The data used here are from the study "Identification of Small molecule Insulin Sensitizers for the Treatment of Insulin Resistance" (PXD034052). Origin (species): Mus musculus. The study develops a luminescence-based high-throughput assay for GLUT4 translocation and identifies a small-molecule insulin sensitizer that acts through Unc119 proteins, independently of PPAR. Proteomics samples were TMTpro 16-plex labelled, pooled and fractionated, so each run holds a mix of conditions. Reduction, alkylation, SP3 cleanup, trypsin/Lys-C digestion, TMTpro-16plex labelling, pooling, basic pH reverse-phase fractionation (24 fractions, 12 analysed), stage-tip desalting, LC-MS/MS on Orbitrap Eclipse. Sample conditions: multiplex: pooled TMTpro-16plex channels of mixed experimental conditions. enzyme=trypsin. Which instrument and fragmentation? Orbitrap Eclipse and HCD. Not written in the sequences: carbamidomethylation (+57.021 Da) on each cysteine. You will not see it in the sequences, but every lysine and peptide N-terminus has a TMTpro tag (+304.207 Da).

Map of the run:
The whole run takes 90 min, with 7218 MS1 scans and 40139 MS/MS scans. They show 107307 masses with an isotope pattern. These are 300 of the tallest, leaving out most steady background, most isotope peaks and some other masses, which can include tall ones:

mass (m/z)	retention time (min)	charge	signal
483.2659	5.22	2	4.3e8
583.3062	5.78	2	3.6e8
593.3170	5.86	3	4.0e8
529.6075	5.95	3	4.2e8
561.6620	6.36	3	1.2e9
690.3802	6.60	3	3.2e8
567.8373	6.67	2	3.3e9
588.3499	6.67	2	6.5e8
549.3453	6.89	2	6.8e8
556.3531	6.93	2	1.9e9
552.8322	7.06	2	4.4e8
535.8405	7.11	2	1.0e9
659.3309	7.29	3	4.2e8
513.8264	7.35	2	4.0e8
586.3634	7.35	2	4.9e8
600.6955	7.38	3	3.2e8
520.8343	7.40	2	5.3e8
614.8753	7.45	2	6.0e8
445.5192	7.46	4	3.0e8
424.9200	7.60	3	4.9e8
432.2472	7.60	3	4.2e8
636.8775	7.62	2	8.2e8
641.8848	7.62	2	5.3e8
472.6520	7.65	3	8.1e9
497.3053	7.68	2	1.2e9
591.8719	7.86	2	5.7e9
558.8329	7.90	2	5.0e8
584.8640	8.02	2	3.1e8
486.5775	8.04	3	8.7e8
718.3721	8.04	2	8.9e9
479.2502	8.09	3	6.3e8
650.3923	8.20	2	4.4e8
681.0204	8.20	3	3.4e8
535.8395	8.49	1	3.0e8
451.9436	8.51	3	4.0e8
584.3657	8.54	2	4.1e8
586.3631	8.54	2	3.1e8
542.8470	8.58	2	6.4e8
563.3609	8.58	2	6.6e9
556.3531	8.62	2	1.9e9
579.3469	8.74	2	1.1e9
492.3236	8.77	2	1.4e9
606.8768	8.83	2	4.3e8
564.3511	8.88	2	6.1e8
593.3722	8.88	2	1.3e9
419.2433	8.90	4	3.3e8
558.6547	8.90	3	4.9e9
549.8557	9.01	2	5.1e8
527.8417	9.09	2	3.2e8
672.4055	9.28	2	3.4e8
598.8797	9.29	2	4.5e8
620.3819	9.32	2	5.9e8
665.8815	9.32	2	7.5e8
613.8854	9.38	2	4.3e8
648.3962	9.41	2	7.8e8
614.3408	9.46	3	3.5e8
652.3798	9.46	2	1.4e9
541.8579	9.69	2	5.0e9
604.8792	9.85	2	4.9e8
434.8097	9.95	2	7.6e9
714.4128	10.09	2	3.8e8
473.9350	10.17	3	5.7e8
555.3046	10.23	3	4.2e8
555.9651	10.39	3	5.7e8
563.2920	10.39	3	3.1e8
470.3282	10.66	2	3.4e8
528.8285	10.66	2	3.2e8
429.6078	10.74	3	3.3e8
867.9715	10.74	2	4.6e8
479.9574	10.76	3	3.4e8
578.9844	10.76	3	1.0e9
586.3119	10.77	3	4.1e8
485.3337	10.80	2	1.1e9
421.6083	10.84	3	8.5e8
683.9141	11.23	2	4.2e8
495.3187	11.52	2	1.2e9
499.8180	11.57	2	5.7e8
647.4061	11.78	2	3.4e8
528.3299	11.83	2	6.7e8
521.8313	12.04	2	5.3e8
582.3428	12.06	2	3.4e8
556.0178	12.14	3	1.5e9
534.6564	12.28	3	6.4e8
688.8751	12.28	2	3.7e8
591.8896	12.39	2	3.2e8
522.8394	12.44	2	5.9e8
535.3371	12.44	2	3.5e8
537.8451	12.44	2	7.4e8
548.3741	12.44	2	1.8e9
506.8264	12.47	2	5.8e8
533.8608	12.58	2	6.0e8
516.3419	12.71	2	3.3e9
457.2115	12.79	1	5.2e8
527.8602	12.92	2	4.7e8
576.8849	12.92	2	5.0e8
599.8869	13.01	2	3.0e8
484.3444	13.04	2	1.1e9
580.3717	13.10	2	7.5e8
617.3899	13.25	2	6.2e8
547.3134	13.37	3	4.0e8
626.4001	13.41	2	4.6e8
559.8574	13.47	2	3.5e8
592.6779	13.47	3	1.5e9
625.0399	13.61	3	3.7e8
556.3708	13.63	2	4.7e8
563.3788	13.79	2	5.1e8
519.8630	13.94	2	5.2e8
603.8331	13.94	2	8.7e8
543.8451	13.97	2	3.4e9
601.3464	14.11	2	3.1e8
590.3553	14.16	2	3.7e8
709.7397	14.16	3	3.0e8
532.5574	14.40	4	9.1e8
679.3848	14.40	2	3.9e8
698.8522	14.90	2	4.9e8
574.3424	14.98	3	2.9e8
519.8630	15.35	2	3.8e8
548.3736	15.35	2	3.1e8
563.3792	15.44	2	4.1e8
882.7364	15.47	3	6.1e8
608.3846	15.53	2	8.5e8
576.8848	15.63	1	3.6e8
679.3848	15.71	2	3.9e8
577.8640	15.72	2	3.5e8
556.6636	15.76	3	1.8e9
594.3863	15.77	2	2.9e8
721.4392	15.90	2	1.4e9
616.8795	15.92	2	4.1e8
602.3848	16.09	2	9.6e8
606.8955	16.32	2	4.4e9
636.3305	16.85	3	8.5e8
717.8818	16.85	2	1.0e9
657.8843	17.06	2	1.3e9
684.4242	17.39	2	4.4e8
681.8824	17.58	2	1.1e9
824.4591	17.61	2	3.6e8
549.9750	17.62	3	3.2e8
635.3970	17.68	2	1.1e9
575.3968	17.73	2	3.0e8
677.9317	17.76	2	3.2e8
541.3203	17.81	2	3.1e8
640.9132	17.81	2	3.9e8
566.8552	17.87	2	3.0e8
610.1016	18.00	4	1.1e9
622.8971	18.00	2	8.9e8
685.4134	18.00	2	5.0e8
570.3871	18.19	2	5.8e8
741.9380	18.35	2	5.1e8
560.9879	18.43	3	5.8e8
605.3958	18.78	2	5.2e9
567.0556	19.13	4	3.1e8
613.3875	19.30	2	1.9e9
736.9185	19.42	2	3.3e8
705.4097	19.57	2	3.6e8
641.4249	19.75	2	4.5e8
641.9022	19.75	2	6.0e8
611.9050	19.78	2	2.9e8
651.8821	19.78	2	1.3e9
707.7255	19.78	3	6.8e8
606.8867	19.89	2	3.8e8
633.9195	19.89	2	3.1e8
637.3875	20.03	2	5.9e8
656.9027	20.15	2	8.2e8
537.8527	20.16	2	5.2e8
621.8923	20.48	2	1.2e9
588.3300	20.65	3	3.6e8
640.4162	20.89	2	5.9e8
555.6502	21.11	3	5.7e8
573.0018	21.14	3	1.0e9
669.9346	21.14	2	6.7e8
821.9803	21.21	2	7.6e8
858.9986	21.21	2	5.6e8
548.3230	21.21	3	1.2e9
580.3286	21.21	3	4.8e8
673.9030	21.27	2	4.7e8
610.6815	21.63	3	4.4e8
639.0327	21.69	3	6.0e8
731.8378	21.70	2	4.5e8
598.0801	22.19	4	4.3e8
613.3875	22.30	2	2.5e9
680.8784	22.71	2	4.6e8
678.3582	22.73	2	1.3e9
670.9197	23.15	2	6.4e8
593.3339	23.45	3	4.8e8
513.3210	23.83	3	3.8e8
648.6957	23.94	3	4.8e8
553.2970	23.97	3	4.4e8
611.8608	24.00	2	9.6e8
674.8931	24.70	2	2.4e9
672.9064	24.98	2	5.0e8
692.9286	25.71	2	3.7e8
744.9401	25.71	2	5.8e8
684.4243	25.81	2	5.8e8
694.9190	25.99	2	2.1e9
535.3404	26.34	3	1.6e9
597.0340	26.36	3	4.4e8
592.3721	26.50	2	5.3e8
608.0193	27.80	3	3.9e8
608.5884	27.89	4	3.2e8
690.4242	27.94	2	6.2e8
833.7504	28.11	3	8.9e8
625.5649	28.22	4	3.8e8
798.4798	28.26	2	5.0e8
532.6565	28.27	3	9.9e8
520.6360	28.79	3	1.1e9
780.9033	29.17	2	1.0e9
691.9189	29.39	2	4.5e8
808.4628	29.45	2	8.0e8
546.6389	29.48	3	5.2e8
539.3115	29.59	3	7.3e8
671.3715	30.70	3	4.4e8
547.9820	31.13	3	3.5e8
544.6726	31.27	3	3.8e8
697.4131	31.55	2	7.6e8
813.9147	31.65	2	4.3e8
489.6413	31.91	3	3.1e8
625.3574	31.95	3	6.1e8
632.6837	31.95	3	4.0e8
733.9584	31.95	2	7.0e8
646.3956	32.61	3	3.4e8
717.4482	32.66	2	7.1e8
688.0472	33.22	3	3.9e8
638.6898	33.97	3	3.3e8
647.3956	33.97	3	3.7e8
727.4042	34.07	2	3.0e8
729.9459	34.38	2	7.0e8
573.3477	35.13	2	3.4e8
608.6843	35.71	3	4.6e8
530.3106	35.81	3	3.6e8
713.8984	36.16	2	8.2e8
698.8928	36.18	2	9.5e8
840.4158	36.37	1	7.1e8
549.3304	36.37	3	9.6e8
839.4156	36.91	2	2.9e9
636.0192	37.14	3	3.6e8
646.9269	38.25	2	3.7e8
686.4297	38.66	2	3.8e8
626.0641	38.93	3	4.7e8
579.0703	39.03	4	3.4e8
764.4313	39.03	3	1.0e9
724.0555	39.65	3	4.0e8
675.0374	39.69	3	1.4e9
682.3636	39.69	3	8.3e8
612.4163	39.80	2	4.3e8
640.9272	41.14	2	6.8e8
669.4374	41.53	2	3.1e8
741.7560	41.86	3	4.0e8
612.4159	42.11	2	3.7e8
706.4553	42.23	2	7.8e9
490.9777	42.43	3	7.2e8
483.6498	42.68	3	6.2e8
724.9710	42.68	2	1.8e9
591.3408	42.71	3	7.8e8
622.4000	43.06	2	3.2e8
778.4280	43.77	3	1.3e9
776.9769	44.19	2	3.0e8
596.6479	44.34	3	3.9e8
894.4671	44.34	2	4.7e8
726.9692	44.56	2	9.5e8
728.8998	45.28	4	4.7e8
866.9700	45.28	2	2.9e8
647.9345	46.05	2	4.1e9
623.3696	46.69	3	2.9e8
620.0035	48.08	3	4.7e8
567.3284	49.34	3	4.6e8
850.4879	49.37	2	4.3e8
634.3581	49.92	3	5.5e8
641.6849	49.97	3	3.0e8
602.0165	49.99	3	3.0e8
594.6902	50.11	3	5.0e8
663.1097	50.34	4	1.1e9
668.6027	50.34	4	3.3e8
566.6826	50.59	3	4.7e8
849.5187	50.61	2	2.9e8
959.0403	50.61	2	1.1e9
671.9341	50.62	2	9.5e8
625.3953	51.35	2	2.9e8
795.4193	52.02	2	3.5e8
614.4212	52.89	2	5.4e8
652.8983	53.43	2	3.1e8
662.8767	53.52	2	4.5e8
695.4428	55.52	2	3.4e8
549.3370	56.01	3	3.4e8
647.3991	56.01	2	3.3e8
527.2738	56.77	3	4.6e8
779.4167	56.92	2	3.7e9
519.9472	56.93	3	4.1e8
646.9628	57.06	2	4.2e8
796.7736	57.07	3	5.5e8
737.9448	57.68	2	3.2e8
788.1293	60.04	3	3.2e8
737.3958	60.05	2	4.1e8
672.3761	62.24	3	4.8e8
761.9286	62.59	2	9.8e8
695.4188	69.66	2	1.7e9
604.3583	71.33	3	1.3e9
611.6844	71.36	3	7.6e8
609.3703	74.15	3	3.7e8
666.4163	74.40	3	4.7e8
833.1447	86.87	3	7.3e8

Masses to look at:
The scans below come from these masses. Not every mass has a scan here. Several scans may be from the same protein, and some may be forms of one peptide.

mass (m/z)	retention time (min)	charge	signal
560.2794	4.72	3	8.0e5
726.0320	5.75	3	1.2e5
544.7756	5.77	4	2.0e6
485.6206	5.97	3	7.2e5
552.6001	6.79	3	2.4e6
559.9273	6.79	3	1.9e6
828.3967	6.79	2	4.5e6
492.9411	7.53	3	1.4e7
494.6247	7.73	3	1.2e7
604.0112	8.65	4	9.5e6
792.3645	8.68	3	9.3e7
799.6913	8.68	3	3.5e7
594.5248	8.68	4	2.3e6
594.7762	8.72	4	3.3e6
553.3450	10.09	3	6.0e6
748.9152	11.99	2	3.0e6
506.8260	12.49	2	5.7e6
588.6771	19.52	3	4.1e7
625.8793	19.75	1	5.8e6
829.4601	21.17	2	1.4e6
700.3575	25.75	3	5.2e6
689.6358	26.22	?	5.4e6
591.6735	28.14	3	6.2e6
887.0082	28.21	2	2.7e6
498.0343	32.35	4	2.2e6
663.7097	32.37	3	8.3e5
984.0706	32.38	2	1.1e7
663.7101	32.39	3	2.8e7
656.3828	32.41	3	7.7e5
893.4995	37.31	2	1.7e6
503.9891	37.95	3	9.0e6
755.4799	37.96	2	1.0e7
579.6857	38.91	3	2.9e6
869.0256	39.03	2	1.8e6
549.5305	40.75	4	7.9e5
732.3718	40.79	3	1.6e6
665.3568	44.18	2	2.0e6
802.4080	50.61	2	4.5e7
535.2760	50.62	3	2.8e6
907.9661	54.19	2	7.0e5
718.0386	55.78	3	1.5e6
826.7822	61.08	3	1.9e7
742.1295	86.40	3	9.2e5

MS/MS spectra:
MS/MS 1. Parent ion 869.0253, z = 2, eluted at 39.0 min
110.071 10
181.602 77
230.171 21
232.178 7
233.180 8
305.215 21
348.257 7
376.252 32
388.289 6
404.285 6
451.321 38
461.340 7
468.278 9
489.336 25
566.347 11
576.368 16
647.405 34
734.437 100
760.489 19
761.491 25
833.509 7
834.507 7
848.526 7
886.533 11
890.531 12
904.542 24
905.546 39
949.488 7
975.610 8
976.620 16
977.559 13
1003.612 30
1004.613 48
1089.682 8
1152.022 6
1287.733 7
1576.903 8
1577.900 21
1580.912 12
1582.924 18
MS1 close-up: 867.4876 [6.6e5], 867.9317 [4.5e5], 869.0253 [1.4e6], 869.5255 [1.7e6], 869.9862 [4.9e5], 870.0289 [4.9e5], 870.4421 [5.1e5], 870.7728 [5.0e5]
Leading candidate: ALSALSGVPADK
Confidence in the match: 0.99
Annotated peaks: 305.215 -> tag ion, 348.257 -> a1, 376.252 -> b1, 451.321 -> y1, 461.340 -> a2, 489.336 -> b2, 566.347 -> y2, 576.368 -> b3, 647.405 -> b4, 734.437 -> y4, 760.489 -> b5, 833.509 -> y5, 834.507 -> y5 iso1, 886.533 -> b7-H2O, 890.531 -> y6, 904.542 -> b7, 977.559 -> y7, 1003.612 -> b8

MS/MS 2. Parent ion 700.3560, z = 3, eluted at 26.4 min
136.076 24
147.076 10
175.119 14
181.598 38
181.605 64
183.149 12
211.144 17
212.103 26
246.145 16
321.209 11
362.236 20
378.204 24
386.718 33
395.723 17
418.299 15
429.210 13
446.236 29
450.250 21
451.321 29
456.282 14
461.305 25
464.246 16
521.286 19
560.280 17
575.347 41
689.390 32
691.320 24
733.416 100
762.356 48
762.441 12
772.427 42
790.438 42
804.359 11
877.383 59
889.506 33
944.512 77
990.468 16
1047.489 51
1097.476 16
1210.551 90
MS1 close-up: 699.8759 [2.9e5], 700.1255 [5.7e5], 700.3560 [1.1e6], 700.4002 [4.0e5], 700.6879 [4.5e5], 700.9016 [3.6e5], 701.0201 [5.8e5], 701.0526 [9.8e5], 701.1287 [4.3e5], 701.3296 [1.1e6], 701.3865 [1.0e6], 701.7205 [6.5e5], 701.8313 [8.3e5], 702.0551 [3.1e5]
Leading candidate: GVNNTVYGIDAMNPSSR
Confidence in the match: 0.99
Annotated peaks: 136.076 -> immonium Y, 175.119 -> y1, 212.103 -> internal-NP, 362.236 -> b1, 429.210 -> y4-NH3, 446.236 -> y4, 461.305 -> b2, 560.280 -> y5, 575.347 -> b3, 689.390 -> b4, 691.320 -> y6, 762.356 -> y7, 762.441 -> a5, 772.427 -> b5-H2O, 790.438 -> b5, 877.383 -> y8, 889.506 -> b6, 990.468 -> y9, 1047.489 -> y10, 1210.551 -> y11

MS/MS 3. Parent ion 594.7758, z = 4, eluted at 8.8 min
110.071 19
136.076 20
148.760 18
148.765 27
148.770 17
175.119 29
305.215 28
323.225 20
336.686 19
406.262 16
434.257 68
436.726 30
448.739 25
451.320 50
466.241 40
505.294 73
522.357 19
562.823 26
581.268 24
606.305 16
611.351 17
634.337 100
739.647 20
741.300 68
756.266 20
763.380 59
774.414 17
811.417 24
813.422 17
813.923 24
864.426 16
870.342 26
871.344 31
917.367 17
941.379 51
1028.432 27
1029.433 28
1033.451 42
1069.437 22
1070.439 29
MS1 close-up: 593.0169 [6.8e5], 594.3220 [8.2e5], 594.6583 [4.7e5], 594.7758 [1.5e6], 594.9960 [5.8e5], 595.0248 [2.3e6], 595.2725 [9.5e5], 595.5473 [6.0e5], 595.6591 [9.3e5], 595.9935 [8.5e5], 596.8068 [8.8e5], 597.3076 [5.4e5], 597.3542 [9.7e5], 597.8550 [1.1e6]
Leading candidate: EAEETQNSLQAECDQYR with an M+1 precursor
Confidence in the match: 0.99
Annotated peaks: 136.076 -> immonium Y, 175.119 -> y1, 305.215 -> tag ion, 406.262 -> a1, 434.257 -> b1, 466.241 -> y3, 505.294 -> b2, 581.268 -> y4, 634.337 -> b3, 741.300 -> y5, 763.380 -> b4, 864.426 -> b5, 870.342 -> y6, 871.344 -> y6 iso1, 941.379 -> y7, 1069.437 -> y8, 1070.439 -> y8 iso1

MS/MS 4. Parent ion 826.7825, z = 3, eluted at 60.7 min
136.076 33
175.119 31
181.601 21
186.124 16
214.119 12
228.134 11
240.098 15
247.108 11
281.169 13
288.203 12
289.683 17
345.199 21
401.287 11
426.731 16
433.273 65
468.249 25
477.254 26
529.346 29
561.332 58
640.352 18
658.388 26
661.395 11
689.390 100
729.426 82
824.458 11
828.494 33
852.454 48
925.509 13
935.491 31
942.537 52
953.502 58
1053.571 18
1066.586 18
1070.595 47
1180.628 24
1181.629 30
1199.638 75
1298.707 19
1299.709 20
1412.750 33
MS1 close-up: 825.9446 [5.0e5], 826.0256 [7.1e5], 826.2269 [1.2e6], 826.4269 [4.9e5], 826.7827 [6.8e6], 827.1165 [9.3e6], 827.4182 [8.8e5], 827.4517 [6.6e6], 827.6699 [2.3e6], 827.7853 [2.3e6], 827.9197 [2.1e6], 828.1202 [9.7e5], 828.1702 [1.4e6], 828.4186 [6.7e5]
Leading candidate: QQQYTLNVEQNVAEQLLR
Confidence in the match: 0.99
Annotated peaks: 136.076 -> immonium Y, 175.119 -> y1, 186.124 -> internal-NV-CO, 214.119 -> internal-NV, 228.134 -> internal-LN, 288.203 -> y2, 401.287 -> y3, 433.273 -> b1, 529.346 -> y4, 561.332 -> b2, 658.388 -> y5, 661.395 -> a3, 689.390 -> b3, 729.426 -> y6, 824.458 -> a4, 828.494 -> y7, 852.454 -> b4, 925.509 -> y8-NH3, 935.491 -> b5-H2O, 942.537 -> y8, 953.502 -> b5, 1053.571 -> y9-NH3, 1066.586 -> b6, 1070.595 -> y9, 1180.628 -> b7, 1181.629 -> y10-H2O, 1199.638 -> y10, 1298.707 -> y11, 1299.709 -> y11 iso1, 1412.750 -> y12

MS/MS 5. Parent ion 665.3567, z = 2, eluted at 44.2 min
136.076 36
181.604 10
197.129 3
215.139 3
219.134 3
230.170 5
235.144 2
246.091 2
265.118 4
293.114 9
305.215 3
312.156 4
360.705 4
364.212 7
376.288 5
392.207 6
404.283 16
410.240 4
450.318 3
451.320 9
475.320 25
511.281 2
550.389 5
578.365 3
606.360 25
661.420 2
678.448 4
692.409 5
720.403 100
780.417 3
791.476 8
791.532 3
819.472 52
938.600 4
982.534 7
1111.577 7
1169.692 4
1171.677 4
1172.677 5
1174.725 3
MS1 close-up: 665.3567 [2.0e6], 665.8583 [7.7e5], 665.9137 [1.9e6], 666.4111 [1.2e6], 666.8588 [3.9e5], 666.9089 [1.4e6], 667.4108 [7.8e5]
Leading candidate: VAMNVYELS
Confidence in the match: 0.99
Annotated peaks: 136.076 -> immonium Y, 219.134 -> y2, 246.091 -> internal-MN, 265.118 -> internal-YE-CO, 293.114 -> internal-YE, 305.215 -> tag ion, 376.288 -> a1, 404.283 -> b1, 475.320 -> b2, 578.365 -> a3, 606.360 -> b3, 692.409 -> a4, 720.403 -> b4, 791.476 -> a5, 819.472 -> b5, 982.534 -> b6, 1111.577 -> b7

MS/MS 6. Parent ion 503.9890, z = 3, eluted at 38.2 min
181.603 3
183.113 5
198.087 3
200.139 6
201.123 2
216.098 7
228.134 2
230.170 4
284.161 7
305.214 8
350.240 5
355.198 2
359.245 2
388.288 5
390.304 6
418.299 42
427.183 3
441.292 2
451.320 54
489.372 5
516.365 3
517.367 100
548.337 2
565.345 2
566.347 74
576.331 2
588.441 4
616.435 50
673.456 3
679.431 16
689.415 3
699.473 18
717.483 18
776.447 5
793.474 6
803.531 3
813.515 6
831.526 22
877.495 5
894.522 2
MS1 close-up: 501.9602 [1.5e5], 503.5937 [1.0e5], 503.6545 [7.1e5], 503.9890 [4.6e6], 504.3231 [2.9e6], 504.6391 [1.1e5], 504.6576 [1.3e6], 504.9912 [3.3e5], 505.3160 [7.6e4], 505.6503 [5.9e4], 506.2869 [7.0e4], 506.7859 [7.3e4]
Leading candidate: LVVTNLDK
Confidence in the match: 0.99
Annotated peaks: 183.113 -> internal-VT-H2O, 198.087 -> internal-TN-H2O, 200.139 -> internal-NL-CO, 201.123 -> internal-VT, 216.098 -> internal-TN, 228.134 -> internal-NL, 305.214 -> tag ion, 390.304 -> a1, 418.299 -> b1, 451.320 -> y1, 489.372 -> a2, 517.367 -> b2, 548.337 -> y2-H2O, 566.347 -> y2, 588.441 -> a3, 616.435 -> b3, 679.431 -> y3, 699.473 -> b4-H2O, 717.483 -> b4, 776.447 -> y4-NH3, 793.474 -> y4, 803.531 -> a5, 813.515 -> b5-H2O, 831.526 -> b5, 877.495 -> y5-NH3, 894.522 -> y5

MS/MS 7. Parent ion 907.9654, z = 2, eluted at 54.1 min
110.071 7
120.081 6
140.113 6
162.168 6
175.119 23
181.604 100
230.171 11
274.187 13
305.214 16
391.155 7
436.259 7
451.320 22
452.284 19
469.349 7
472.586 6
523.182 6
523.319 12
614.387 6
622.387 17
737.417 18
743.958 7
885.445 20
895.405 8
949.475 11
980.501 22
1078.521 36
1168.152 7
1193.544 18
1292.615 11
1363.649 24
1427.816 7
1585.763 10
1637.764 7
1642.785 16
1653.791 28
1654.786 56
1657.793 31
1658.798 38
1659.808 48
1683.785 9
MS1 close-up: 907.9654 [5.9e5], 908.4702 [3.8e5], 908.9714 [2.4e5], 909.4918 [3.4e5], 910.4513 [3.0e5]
Leading candidate: FAVDENLSSIMER
Confidence in the match: 0.99
Annotated peaks: 120.081 -> immonium F, 175.119 -> y1, 305.214 -> tag ion, 452.284 -> b1, 523.319 -> b2, 622.387 -> b3, 737.417 -> b4, 949.475 -> y8, 980.501 -> b6, 1078.521 -> y9, 1193.544 -> y10, 1292.615 -> y11, 1363.649 -> y12

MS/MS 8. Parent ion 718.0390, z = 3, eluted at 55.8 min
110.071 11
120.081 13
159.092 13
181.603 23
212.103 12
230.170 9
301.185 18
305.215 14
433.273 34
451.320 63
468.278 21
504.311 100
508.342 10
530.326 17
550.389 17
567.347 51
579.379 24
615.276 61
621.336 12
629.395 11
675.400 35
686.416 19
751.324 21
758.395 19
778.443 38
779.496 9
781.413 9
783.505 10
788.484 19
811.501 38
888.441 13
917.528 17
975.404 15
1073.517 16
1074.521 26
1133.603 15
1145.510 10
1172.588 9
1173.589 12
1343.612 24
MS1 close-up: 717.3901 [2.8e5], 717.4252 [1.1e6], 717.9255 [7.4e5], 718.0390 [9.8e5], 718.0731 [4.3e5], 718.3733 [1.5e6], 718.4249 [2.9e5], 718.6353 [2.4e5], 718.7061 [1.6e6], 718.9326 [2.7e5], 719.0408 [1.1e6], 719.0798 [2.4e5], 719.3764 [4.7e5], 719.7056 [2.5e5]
Leading candidate: YVPNMAVWEHTFTPR
Confidence in the match: 0.99
Annotated peaks: 110.071 -> immonium H, 120.081 -> immonium F, 159.092 -> immonium W, 305.215 -> tag ion, 468.278 -> b1, 567.347 -> b2, 621.336 -> y5, 758.395 -> y6, 778.443 -> b4, 1073.517 -> y8, 1172.588 -> y9, 1173.589 -> y9 iso1

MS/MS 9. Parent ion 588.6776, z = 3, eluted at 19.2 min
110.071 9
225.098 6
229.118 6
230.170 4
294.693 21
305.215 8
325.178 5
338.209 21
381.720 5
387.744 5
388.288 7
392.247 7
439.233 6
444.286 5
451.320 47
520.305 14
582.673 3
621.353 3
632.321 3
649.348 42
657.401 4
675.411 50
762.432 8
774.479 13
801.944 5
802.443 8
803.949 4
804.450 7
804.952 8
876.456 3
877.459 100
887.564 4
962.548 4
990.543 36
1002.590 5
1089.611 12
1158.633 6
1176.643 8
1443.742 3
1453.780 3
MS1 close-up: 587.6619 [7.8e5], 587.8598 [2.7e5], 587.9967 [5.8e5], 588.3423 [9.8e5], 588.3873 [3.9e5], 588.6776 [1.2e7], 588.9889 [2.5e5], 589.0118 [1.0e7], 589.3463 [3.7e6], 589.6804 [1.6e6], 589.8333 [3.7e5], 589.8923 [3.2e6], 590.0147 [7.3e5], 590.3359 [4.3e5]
Leading candidate: SQELDLVSHK
Confidence in the match: 0.99
Annotated peaks: 110.071 -> immonium H, 225.098 -> internal-SH, 229.118 -> internal-LD, 294.693 -> y2++, 305.215 -> tag ion, 338.209 -> y3++, 387.744 -> y4++, 392.247 -> b1, 444.286 -> y5++, 451.320 -> y1, 520.305 -> b2, 582.673 -> precursor-H2O+++, 621.353 -> a3, 632.321 -> b3-NH3, 649.348 -> b3, 657.401 -> y3-H2O, 675.411 -> y3, 762.432 -> b4, 774.479 -> y4, 877.459 -> b5, 887.564 -> y5, 962.548 -> a6, 990.543 -> b6, 1002.590 -> y6, 1089.611 -> b7, 1158.633 -> b8-H2O, 1176.643 -> b8

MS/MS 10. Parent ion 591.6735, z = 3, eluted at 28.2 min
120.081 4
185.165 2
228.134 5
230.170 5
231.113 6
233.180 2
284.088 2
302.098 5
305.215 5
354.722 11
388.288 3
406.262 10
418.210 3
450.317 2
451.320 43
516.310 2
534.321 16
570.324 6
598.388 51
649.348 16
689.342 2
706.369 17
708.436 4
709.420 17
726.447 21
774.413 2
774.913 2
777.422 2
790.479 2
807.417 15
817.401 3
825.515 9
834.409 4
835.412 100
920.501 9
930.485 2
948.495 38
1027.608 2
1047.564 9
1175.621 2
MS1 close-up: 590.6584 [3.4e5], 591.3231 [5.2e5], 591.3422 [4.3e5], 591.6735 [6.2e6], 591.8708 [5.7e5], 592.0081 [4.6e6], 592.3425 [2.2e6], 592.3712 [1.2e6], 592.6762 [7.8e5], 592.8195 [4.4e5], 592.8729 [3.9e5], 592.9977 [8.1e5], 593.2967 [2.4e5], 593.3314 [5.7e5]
Leading candidate: TQN[Deamidated]GEIVQFK
Confidence in the match: 0.99
Annotated peaks: 120.081 -> immonium F, 228.134 -> internal-VQ, 284.088 -> internal-N[Deamidated]GE-H2O, 302.098 -> internal-N[Deamidated]GE, 305.215 -> tag ion, 406.262 -> b1, 451.320 -> y1, 516.310 -> b2-H2O, 534.321 -> b2, 598.388 -> y2, 649.348 -> b3, 689.342 -> b4-NH3, 706.369 -> b4, 708.436 -> y3-H2O, 709.420 -> y3-NH3, 726.447 -> y3, 807.417 -> a5, 817.401 -> b5-H2O, 825.515 -> y4, 835.412 -> b5, 920.501 -> a6, 930.485 -> b6-H2O, 948.495 -> b6, 1047.564 -> b7, 1175.621 -> b8

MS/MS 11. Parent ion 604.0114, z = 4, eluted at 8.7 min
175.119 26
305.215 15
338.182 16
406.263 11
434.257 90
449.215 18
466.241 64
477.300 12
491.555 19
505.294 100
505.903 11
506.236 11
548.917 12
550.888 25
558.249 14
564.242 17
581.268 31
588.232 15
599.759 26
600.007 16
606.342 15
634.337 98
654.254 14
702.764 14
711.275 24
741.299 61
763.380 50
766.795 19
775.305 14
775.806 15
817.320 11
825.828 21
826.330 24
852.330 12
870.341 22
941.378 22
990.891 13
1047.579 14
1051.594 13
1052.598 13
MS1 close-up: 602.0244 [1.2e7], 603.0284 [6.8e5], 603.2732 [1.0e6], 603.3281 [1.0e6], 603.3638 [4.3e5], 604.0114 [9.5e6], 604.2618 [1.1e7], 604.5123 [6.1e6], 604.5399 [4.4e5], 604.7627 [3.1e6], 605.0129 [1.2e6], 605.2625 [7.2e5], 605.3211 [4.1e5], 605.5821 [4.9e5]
Leading candidate: unknown

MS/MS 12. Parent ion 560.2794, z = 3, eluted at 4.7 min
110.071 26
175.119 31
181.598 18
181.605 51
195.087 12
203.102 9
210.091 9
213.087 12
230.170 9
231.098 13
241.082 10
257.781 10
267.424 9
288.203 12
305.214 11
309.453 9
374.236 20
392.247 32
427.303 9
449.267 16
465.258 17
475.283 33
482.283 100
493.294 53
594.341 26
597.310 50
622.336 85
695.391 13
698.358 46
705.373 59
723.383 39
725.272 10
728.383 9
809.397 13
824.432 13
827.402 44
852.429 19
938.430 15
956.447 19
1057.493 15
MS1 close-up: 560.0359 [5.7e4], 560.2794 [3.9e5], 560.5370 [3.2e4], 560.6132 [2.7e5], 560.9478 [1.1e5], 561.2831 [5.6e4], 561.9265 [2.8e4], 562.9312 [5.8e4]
Leading candidate: STETEETDGHLR
Confidence in the match: 0.99
Annotated peaks: 110.071 -> immonium H, 175.119 -> y1, 195.087 -> internal-GH, 203.102 -> internal-TE-CO, 213.087 -> internal-TE-H2O, 231.098 -> internal-TE, 288.203 -> y2, 305.214 -> tag ion, 392.247 -> b1, 465.258 -> y4-NH3, 475.283 -> b2-H2O, 482.283 -> y4, 493.294 -> b2, 594.341 -> a3, 597.310 -> y5, 622.336 -> b3, 695.391 -> a4, 698.358 -> y6, 705.373 -> b4-H2O, 723.383 -> b4, 809.397 -> y7-H2O, 824.432 -> a5, 827.402 -> y7, 852.429 -> b5, 938.430 -> y8-H2O, 956.447 -> y8, 1057.493 -> y9

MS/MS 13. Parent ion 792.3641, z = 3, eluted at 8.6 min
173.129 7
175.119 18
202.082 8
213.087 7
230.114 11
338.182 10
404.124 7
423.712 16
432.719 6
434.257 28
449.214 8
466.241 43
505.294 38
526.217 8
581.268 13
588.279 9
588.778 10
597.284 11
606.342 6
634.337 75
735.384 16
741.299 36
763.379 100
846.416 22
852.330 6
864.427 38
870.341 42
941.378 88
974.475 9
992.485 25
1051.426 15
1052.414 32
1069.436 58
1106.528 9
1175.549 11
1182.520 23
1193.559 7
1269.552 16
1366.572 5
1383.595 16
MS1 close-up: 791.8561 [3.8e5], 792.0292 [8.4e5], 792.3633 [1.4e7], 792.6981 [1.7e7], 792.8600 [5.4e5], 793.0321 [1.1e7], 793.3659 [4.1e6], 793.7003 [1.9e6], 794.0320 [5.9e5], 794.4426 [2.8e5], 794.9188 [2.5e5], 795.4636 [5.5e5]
Leading candidate: EAEETQNSLQAECDQYR
Confidence in the match: 0.99
Annotated peaks: 175.119 -> y1, 202.082 -> internal-NS, 230.114 -> internal-TQ, 338.182 -> y2, 404.124 -> internal-CDQ, 434.257 -> b1, 449.214 -> y3-NH3, 466.241 -> y3, 505.294 -> b2, 526.217 -> y8-H2O++, 581.268 -> y4, 606.342 -> a3, 634.337 -> b3, 735.384 -> a4, 741.299 -> y5, 763.379 -> b4, 846.416 -> b5-H2O, 852.330 -> y6-H2O, 864.427 -> b5, 870.341 -> y6, 941.378 -> y7, 974.475 -> b6-H2O, 992.485 -> b6, 1051.426 -> y8-H2O, 1052.414 -> y8-NH3, 1069.436 -> y8, 1106.528 -> b7, 1175.549 -> b8-H2O, 1182.520 -> y9, 1193.559 -> b8, 1269.552 -> y10, 1366.572 -> y11-NH3, 1383.595 -> y11

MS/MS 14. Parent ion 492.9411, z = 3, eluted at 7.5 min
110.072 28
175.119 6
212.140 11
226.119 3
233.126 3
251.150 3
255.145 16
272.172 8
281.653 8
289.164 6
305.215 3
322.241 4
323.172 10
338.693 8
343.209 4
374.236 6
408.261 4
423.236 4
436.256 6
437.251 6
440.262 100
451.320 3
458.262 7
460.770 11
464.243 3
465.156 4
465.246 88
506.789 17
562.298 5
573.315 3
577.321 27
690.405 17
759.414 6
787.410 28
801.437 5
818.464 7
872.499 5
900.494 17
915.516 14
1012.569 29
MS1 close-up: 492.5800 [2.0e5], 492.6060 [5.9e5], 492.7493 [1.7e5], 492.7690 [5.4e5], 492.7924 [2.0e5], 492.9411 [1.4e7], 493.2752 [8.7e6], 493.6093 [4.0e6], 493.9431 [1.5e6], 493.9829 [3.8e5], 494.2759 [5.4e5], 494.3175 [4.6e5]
Leading candidate: CPPQLHPAPR
Confidence in the match: 0.99
Annotated peaks: 110.072 -> immonium H, 175.119 -> y1, 226.119 -> internal-PQ, 251.150 -> internal-LH, 255.145 -> y2-NH3, 272.172 -> y2, 289.164 -> y5++, 305.215 -> tag ion, 323.172 -> internal-PPQ, 343.209 -> y3, 423.236 -> y4-NH3, 436.256 -> internal-PPQL, 437.251 -> a1, 440.262 -> y4, 458.262 -> y8++, 465.246 -> b1, 506.789 -> y9++, 562.298 -> b2, 573.315 -> internal-PPQLH, 577.321 -> y5, 690.405 -> y6, 759.414 -> a4, 787.410 -> b4, 801.437 -> y7-NH3, 818.464 -> y7, 872.499 -> a5, 900.494 -> b5, 915.516 -> y8, 1012.569 -> y9

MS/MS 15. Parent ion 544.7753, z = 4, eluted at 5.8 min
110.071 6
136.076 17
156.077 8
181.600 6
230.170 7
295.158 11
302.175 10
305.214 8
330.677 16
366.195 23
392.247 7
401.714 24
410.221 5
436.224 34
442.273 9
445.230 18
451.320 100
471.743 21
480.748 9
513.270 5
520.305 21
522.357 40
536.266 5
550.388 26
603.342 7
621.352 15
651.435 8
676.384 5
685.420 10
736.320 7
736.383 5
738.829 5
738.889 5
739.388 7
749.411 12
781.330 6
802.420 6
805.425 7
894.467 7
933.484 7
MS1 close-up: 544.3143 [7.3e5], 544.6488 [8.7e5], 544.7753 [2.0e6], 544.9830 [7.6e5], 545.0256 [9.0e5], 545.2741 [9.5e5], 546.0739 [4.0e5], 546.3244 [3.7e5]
Leading candidate: HM[Oxidation]AAASAECQNYAK
Confidence in the match: 0.99
Annotated peaks: 110.071 -> immonium H, 136.076 -> immonium Y, 295.158 -> b2++, 305.214 -> tag ion, 330.677 -> b3++, 366.195 -> b4++, 401.714 -> b5++, 436.224 -> b6-H2O++, 442.273 -> b1, 445.230 -> b6++, 451.320 -> y1, 471.743 -> b7-H2O++, 480.748 -> b7++, 522.357 -> y2, 536.266 -> b8-H2O++, 685.420 -> y3, 802.420 -> b5

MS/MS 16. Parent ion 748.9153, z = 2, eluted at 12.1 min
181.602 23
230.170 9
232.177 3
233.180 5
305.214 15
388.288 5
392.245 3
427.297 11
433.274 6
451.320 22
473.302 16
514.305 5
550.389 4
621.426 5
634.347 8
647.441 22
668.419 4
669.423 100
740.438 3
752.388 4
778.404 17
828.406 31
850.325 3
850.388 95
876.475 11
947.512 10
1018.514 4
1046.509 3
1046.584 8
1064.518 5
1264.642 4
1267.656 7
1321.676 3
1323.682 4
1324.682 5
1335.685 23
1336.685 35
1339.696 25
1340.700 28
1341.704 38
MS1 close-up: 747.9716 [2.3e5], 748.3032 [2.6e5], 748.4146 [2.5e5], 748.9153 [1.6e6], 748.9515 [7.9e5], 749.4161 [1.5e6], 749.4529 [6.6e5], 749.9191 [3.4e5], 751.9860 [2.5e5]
Leading candidate: STGYDPVK with a sodium ion in place of a proton (+21.982 Da); the site is not settled
Confidence in the match: 0.90
Annotated peaks: 305.214 -> tag ion, 392.245 -> b1, 451.320 -> y1, 550.389 -> y2, 647.441 -> y3, 850.388 -> b5, 947.512 -> y5, 1018.514 -> a7, 1046.509 -> b7

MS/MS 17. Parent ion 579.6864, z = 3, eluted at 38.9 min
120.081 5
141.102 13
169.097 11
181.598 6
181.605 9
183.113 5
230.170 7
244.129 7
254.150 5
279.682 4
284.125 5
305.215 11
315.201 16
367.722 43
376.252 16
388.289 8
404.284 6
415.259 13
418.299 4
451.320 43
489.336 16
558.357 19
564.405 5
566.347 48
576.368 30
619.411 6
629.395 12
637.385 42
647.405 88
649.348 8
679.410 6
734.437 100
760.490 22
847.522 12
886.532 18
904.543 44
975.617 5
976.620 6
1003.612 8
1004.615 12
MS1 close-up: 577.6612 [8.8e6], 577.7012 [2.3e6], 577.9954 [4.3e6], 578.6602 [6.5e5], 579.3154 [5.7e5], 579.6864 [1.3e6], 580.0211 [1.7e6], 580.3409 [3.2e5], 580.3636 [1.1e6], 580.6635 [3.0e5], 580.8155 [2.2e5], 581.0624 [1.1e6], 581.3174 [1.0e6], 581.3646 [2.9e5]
The same neutral mass as scan 1, at another charge and at about the same time. The peaks in common include that scan's b3, b4, b5, b7, b8, y1, y2 and y4.
Leading candidate: ALSALSGVPADK
Confidence in the match: 0.99
Annotated peaks: 141.102 -> internal-PA-CO, 169.097 -> internal-PA, 244.129 -> internal-SGV, 254.150 -> internal-GVP, 284.125 -> internal-PAD, 305.215 -> tag ion, 367.722 -> y4++, 376.252 -> b1, 451.320 -> y1, 489.336 -> b2, 558.357 -> b3-H2O, 566.347 -> y2, 576.368 -> b3, 619.411 -> a4, 629.395 -> b4-H2O, 637.385 -> y3, 647.405 -> b4, 734.437 -> y4, 760.490 -> b5, 847.522 -> b6, 886.532 -> b7-H2O, 904.543 -> b7, 975.617 -> a8, 976.620 -> a8 iso1, 1003.612 -> b8

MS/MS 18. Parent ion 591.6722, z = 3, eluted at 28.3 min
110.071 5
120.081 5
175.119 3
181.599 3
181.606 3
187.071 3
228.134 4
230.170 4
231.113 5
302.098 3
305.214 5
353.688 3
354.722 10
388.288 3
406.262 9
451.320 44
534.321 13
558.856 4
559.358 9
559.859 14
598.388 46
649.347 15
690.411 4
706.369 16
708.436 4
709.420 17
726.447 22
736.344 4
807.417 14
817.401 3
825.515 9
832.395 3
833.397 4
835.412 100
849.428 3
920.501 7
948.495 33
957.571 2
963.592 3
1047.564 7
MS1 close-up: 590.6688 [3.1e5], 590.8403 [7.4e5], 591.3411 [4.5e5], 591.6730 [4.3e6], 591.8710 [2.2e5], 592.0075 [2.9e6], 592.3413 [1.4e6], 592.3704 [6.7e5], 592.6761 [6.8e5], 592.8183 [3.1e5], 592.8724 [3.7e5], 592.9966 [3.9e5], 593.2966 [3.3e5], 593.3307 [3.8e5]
Same precursor as scan 10 and at about the same time. Recurring here: scan 10's b4, b5, b6, b7, y1, y2, y3 and y4.
Leading candidate: TQN[Deamidated]GEIVQFK
Confidence in the match: 0.99
Annotated peaks: 120.081 -> immonium F, 187.071 -> internal-GE, 228.134 -> internal-VQ, 302.098 -> internal-N[Deamidated]GE, 305.214 -> tag ion, 406.262 -> b1, 451.320 -> y1, 534.321 -> b2, 598.388 -> y2, 649.347 -> b3, 706.369 -> b4, 708.436 -> y3-H2O, 709.420 -> y3-NH3, 726.447 -> y3, 807.417 -> a5, 817.401 -> b5-H2O, 825.515 -> y4, 835.412 -> b5, 920.501 -> a6, 948.495 -> b6, 1047.564 -> b7

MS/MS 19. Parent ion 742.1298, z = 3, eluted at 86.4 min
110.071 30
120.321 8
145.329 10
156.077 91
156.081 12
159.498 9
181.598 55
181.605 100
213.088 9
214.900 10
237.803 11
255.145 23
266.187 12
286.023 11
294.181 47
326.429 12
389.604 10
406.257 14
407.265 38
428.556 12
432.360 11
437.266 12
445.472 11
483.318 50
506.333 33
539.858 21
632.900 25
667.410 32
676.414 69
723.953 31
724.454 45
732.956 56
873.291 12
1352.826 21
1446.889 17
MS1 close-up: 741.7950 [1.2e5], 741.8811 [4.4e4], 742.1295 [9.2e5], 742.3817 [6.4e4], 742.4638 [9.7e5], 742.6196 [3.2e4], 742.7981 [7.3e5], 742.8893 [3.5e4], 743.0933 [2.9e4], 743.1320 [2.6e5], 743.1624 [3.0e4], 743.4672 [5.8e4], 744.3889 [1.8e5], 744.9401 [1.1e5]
Leading candidate: KLDLWSLPPVLVVH
Confidence in the match: 0.99
Annotated peaks: 110.071 -> immonium H, 156.077 -> y1, 255.145 -> y2, 294.181 -> internal-PPV, 407.265 -> internal-LPPV, 483.318 -> b3++, 506.333 -> internal-PPVLV, 539.858 -> b4++, 632.900 -> b5++, 667.410 -> b6-H2O++, 676.414 -> b6++, 723.953 -> b7-H2O++, 724.454 -> b7-H2O++ iso1, 732.956 -> b7++, 1446.889 -> b7-H2O

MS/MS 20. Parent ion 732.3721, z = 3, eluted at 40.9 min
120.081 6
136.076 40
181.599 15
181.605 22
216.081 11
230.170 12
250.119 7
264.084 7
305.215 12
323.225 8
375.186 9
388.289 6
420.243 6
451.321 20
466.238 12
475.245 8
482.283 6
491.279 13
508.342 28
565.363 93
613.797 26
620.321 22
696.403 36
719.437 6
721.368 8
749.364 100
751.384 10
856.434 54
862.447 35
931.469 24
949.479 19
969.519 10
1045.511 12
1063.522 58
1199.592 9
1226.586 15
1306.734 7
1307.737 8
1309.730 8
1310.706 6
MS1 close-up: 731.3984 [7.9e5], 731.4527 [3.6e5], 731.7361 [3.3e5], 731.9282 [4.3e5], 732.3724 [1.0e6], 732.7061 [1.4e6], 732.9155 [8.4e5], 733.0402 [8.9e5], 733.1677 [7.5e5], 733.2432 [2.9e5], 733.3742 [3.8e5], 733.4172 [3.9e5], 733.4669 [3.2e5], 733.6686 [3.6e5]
Leading candidate: GEEELSNYICMGGK
Confidence in the match: 0.99
Annotated peaks: 136.076 -> immonium Y, 305.215 -> tag ion, 451.321 -> y1, 491.279 -> b2, 508.342 -> y2, 565.363 -> y3, 620.321 -> b3, 696.403 -> y4, 721.368 -> a4, 749.364 -> b4, 856.434 -> y5, 862.447 -> b5, 931.469 -> b6-H2O, 949.479 -> b6, 969.519 -> y6, 1045.511 -> b7-H2O, 1063.522 -> b7, 1226.586 -> b8

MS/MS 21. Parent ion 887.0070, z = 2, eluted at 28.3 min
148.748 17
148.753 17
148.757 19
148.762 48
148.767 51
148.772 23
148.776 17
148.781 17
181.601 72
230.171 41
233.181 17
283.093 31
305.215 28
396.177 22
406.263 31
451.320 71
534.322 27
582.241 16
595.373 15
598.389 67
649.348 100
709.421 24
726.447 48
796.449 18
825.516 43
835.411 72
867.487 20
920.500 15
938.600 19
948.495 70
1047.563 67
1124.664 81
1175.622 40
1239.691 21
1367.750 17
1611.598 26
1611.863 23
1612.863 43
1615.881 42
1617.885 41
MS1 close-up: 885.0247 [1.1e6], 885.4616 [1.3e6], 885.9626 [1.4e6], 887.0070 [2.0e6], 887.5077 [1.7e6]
The same neutral mass as scan 10, at another charge and at about the same time. The peaks in common include scan 10's b5, b6, b7, b8, y1, y2, y3 and y4.
Leading candidate: TQN[Deamidated]GEIVQFK
Confidence in the match: 0.99
Annotated peaks: 305.215 -> tag ion, 406.263 -> b1, 451.320 -> y1, 534.322 -> b2, 598.389 -> y2, 649.348 -> b3, 709.421 -> y3-NH3, 726.447 -> y3, 825.516 -> y4, 835.411 -> b5, 920.500 -> a6, 938.600 -> y5, 948.495 -> b6, 1047.563 -> b7, 1124.664 -> y7, 1175.622 -> b8, 1239.691 -> y8, 1367.750 -> y9

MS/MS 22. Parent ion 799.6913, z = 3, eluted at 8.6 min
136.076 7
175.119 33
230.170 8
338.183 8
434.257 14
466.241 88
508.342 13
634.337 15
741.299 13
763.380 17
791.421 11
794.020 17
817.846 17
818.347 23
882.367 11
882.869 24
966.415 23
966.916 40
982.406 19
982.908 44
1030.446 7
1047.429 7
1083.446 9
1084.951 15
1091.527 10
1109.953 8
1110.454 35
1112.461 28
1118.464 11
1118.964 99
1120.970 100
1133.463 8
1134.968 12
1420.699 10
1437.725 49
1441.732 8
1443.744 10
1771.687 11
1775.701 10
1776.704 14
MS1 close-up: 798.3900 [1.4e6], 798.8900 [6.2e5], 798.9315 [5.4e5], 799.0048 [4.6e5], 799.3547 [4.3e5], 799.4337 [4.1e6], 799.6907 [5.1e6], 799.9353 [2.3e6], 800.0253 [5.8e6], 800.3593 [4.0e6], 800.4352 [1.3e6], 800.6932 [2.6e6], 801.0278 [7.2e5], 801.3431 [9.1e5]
Leading candidate: unknown

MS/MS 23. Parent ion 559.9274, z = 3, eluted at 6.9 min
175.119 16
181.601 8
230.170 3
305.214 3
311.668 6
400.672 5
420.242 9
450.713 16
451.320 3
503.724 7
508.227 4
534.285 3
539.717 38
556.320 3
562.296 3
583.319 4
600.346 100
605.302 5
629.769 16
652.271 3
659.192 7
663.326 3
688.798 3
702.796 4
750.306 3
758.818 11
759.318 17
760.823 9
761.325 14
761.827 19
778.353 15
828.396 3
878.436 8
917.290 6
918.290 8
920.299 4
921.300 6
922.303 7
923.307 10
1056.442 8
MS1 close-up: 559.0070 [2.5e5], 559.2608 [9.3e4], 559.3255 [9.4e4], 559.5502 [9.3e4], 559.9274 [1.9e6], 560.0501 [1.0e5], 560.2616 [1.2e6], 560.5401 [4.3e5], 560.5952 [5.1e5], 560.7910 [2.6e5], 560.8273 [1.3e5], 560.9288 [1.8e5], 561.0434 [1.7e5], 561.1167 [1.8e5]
Leading candidate: unknown

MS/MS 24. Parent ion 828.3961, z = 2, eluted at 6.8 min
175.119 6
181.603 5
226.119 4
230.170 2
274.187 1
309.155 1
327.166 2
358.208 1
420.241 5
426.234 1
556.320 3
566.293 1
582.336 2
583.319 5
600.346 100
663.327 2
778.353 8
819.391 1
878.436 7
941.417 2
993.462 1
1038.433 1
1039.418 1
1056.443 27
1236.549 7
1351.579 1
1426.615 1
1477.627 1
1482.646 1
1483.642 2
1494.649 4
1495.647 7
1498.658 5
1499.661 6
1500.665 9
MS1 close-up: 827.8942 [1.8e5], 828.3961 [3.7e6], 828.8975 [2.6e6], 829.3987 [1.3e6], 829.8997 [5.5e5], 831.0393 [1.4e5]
Leading candidate: DNEDYDPQTVR
Confidence in the match: 0.99
Annotated peaks: 175.119 -> y1, 226.119 -> internal-PQ, 274.187 -> y2, 309.155 -> internal-PQT-H2O, 327.166 -> internal-PQT, 358.208 -> y3-NH3, 420.241 -> b1, 426.234 -> internal-PQTV, 582.336 -> y5-H2O, 583.319 -> y5-NH3, 600.346 -> y5, 663.327 -> b3, 778.353 -> b4, 819.391 -> precursor-H2O++, 878.436 -> y7, 941.417 -> b5, 993.462 -> y8, 1038.433 -> b6-H2O, 1039.418 -> b6-NH3, 1056.443 -> b6, 1236.549 -> y10

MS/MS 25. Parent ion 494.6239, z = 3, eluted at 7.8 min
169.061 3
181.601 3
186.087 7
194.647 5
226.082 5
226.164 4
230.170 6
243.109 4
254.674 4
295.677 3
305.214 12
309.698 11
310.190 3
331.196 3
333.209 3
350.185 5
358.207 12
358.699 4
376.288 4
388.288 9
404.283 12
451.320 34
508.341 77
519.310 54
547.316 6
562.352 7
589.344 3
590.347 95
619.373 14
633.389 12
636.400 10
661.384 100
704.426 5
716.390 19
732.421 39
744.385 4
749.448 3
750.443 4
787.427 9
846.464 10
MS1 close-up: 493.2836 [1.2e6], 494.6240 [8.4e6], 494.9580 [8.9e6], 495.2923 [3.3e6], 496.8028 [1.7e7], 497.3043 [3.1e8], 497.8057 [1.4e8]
Leading candidate: VDAAANQGK
Confidence in the match: 0.99
Annotated peaks: 186.087 -> internal-AN, 226.164 -> y1++, 243.109 -> internal-NQ, 254.674 -> y2++, 305.214 -> tag ion, 310.190 -> y3-NH3++, 376.288 -> a1, 404.283 -> b1, 451.320 -> y1, 508.341 -> y2, 519.310 -> b2, 562.352 -> a3, 590.347 -> b3, 619.373 -> y3-NH3, 633.389 -> a4, 636.400 -> y3, 661.384 -> b4, 704.426 -> a5, 732.421 -> b5, 750.443 -> y4, 846.464 -> b6

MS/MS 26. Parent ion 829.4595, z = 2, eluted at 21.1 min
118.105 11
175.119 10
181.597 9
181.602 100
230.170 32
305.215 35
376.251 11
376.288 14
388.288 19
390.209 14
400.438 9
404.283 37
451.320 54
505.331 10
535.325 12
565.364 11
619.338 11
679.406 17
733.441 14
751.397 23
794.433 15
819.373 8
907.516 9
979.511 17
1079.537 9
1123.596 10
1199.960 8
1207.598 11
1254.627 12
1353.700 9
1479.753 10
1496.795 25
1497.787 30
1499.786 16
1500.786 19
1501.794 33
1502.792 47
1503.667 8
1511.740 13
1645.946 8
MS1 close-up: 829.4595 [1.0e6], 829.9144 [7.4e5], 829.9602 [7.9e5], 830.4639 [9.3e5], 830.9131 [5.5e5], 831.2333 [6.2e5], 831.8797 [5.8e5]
Leading candidate: VMSEIDNNK
Confidence in the match: 0.99
Annotated peaks: 305.215 -> tag ion, 376.288 -> a1, 404.283 -> b1, 451.320 -> y1, 535.325 -> b2, 565.364 -> y2, 679.406 -> y3, 751.397 -> b4, 794.433 -> y4, 907.516 -> y5, 979.511 -> b6, 1123.596 -> y7, 1207.598 -> b8, 1254.627 -> y8

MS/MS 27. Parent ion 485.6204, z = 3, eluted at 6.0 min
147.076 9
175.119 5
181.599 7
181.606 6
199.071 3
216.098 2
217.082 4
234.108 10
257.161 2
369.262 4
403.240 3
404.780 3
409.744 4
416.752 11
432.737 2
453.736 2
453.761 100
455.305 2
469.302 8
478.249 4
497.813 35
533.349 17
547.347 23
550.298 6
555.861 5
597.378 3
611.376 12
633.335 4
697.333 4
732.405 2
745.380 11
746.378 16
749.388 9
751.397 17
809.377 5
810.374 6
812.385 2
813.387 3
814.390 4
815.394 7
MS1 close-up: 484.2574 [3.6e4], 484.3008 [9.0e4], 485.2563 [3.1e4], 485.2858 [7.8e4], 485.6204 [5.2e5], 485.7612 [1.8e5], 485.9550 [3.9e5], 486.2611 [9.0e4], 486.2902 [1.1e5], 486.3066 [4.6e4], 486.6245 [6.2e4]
Leading candidate: KAEGVQSQ
Confidence in the match: 0.99
Annotated peaks: 147.076 -> y1, 216.098 -> y2-H2O, 217.082 -> y2-NH3, 234.108 -> y2, 369.262 -> b1++, 404.780 -> b2++, 469.302 -> b3++, 497.813 -> b4++, 547.347 -> b5++, 611.376 -> b6++

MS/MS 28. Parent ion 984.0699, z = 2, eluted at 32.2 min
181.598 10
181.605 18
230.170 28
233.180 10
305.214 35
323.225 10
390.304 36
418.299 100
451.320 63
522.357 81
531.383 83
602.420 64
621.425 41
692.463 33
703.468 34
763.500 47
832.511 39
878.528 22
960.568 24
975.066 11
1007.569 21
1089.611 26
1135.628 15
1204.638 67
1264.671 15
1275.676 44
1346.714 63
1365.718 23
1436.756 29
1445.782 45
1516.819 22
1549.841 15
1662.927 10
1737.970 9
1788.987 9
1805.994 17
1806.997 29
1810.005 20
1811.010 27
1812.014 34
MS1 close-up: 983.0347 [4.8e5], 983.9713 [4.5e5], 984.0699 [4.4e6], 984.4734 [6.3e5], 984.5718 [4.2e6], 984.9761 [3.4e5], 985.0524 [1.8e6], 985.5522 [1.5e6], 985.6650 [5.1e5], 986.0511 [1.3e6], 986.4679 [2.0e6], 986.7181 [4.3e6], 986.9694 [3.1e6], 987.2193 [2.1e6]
Leading candidate: LLATEQEDAAVAK
Confidence in the match: 0.99
Annotated peaks: 305.214 -> tag ion, 390.304 -> a1, 418.299 -> b1, 451.320 -> y1, 522.357 -> y2, 531.383 -> b2, 602.420 -> b3, 621.425 -> y3, 692.463 -> y4, 703.468 -> b4, 763.500 -> y5, 832.511 -> b5, 878.528 -> y6, 960.568 -> b6, 975.066 -> precursor-H2O++, 1007.569 -> y7, 1089.611 -> b7, 1135.628 -> y8, 1204.638 -> b8, 1264.671 -> y9, 1275.676 -> b9, 1346.714 -> b10, 1365.718 -> y10, 1436.756 -> y11, 1445.782 -> b11, 1516.819 -> b12, 1549.841 -> y12

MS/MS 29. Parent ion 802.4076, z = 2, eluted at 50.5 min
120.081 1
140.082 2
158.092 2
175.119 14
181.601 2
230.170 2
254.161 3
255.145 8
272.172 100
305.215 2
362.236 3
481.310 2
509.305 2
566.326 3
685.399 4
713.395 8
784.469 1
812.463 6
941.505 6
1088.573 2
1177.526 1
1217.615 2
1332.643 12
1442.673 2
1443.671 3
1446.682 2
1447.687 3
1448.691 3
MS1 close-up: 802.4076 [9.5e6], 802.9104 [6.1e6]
Leading candidate: GFGFVEFEDPR
Confidence in the match: 0.99
Annotated peaks: 120.081 -> immonium F, 158.092 -> y1-NH3, 175.119 -> y1, 254.161 -> y2-H2O, 255.145 -> y2-NH3, 272.172 -> y2, 305.215 -> tag ion, 362.236 -> b1, 481.310 -> a2, 509.305 -> b2, 566.326 -> b3, 685.399 -> a4, 713.395 -> b4, 784.469 -> a5, 812.463 -> b5, 941.505 -> b6, 1088.573 -> b7, 1217.615 -> b8, 1332.643 -> b9

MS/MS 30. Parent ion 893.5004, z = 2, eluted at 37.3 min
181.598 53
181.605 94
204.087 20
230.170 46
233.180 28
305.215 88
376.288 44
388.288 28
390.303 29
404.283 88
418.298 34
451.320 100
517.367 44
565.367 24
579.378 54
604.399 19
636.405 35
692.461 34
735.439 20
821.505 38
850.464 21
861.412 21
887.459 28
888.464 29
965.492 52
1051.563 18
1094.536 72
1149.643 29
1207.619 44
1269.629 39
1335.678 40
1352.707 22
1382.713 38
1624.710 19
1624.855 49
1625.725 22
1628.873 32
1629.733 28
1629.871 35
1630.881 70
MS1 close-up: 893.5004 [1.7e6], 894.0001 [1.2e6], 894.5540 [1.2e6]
Leading candidate: VLSMDDEIQK
Confidence in the match: 0.99
Annotated peaks: 305.215 -> tag ion, 376.288 -> a1, 404.283 -> b1, 451.320 -> y1, 517.367 -> b2, 579.378 -> y2, 604.399 -> b3, 692.461 -> y3, 735.439 -> b4, 821.505 -> y4, 850.464 -> b5, 965.492 -> b6, 1051.563 -> y6, 1094.536 -> b7, 1207.619 -> b8, 1269.629 -> y8, 1335.678 -> b9, 1382.713 -> y9

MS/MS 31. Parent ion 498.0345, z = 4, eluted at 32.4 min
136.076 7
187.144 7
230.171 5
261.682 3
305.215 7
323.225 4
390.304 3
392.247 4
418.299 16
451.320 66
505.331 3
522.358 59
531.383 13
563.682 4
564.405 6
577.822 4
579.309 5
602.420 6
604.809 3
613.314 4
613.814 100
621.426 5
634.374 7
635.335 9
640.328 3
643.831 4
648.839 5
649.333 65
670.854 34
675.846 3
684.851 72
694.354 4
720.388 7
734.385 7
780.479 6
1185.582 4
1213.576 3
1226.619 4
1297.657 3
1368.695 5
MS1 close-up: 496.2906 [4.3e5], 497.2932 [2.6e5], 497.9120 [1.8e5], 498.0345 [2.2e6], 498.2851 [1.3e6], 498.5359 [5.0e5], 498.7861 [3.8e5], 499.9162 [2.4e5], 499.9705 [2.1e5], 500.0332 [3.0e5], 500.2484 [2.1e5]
Against scan 28, this peptide measures about 21.98 Da heavier. Shared peaks include that scan's b1, b2, b3, y1, y2 and y3. Shifted by that mass: scan 28's b8 to 1226.619, b9 to 1297.657, b10 to 1368.695.
Leading candidate: LLATEQEDAAVAK and a sodium ion in place of a proton (+21.982 Da), position not fixed by the fragments
Confidence in the match: 0.90
Annotated peaks: 261.682 -> y2++, 305.215 -> tag ion, 390.304 -> a1, 418.299 -> b1, 451.320 -> y1, 505.331 -> y2-NH3, 522.358 -> y2, 531.383 -> b2, 579.309 -> y8++, 602.420 -> b3, 621.426 -> y3, 643.831 -> y9++, 694.354 -> y10++, 1226.619 -> b8, 1297.657 -> b9, 1368.695 -> b10

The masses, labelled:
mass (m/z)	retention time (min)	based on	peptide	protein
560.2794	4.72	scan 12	STETEETDGHLR	Usp15
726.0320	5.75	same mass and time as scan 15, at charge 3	HM[Oxidation]AAASAECQNYAK	Rrbp1
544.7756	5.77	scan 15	HM[Oxidation]AAASAECQNYAK	Rrbp1
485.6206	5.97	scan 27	KAEGVQSQ	Rrbp1
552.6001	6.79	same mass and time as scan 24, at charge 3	DNEDYDPQTVR	Usp9x
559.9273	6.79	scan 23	unknown	-
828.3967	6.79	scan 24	DNEDYDPQTVR	Usp9x
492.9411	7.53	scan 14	CPPQLHPAPR	Irs1
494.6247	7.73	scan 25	VDAAANQGK	Rrbp1
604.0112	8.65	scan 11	unknown	-
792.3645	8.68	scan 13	EAEETQNSLQAECDQYR	Rrbp1
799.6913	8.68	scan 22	unknown	-
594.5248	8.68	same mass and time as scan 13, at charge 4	EAEETQNSLQAECDQYR	Rrbp1
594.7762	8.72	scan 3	EAEETQNSLQAECDQYR with an M+1 precursor	Rrbp1
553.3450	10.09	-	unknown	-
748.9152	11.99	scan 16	STGYDPVK plus a sodium ion in place of a proton (+21.982 Da), site not determined	Uba2
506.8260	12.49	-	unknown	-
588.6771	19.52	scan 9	SQELDLVSHK	Nucb2
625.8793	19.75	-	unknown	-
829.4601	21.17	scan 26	VMSEIDNNK	Nucb2
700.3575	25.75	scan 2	GVNNTVYGIDAMNPSSR	Eif3j1 (or a close relative)
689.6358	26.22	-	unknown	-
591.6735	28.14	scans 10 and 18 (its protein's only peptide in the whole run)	TQN[Deamidated]GEIVQFK	Dip2b (rests on one peptide)
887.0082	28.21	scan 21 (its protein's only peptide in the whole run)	TQN[Deamidated]GEIVQFK	Dip2b (rests on one peptide)
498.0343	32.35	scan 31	LLATEQEDAAVAK and a sodium ion in place of a proton (+21.982 Da), position not fixed by the fragments	Rrbp1
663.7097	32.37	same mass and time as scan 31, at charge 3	LLATEQEDAAVAK plus a sodium ion in place of a proton (+21.982 Da), site not determined	Rrbp1
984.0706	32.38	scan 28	LLATEQEDAAVAK	Rrbp1
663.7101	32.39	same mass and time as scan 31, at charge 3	LLATEQEDAAVAK with a sodium ion in place of a proton (+21.982 Da) (unlocalised)	Rrbp1
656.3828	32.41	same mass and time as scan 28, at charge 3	LLATEQEDAAVAK	Rrbp1
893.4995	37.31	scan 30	VLSMDDEIQK	Gfpt1
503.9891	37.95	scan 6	LVVTNLDK	Nckap1
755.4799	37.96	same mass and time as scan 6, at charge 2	LVVTNLDK	Nckap1
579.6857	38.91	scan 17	ALSALSGVPADK	Usp15
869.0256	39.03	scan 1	ALSALSGVPADK	Usp15
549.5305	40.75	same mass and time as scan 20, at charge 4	GEEELSNYICMGGK	Irs1
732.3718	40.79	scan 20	GEEELSNYICMGGK	Irs1
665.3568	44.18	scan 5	VAMNVYELS	Nckap1
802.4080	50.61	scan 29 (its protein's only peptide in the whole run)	GFGFVEFEDPR	Srsf5 (rests on one peptide)
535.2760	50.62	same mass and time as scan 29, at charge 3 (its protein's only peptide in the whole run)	GFGFVEFEDPR	Srsf5 (rests on one peptide)
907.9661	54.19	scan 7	FAVDENLSSIMER	Usp15
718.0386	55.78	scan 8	YVPNMAVWEHTFTPR	Nckap1
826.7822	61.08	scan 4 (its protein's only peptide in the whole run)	QQQYTLNVEQNVAEQLLR	Dynap (rests on one peptide)
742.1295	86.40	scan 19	KLDLWSLPPVLVVH	Usp15

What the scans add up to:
- Scans 1, 7, 12, 17 and 19: 4 peptides of Ubiquitin carboxyl-terminal hydrolase 15 (Usp15, Q8R5H1). These scans cover residues 508-519, 534-546, 621-632 and 821-834 of its 981 residues.
- Scans 3, 13, 15, 25, 27, 28 and 31: 5 peptides of Ribosome-binding protein 1 (Rrbp1, Q99PL5). These scans cover residues 702-709, 793-801, 911-923, 1315-1331 and 1407-1420 of its 1605 residues.
- Scans 5, 6 and 8: 3 peptides of Nck-associated protein 1 (Nckap1, P28660). These scans cover residues 670-677, 691-705 and 954-962 of its 1128 residues.
- Scans 9 and 26: 2 peptides of Nucleobindin-2 (Nucb2, P81117). These scans cover residues 89-98 and 301-309 of its 420 residues.
- Scans 14 and 20: 2 peptides of Insulin receptor substrate 1 (Irs1, P35569). These scans cover residues 453-466 and 918-927 of its 1233 residues.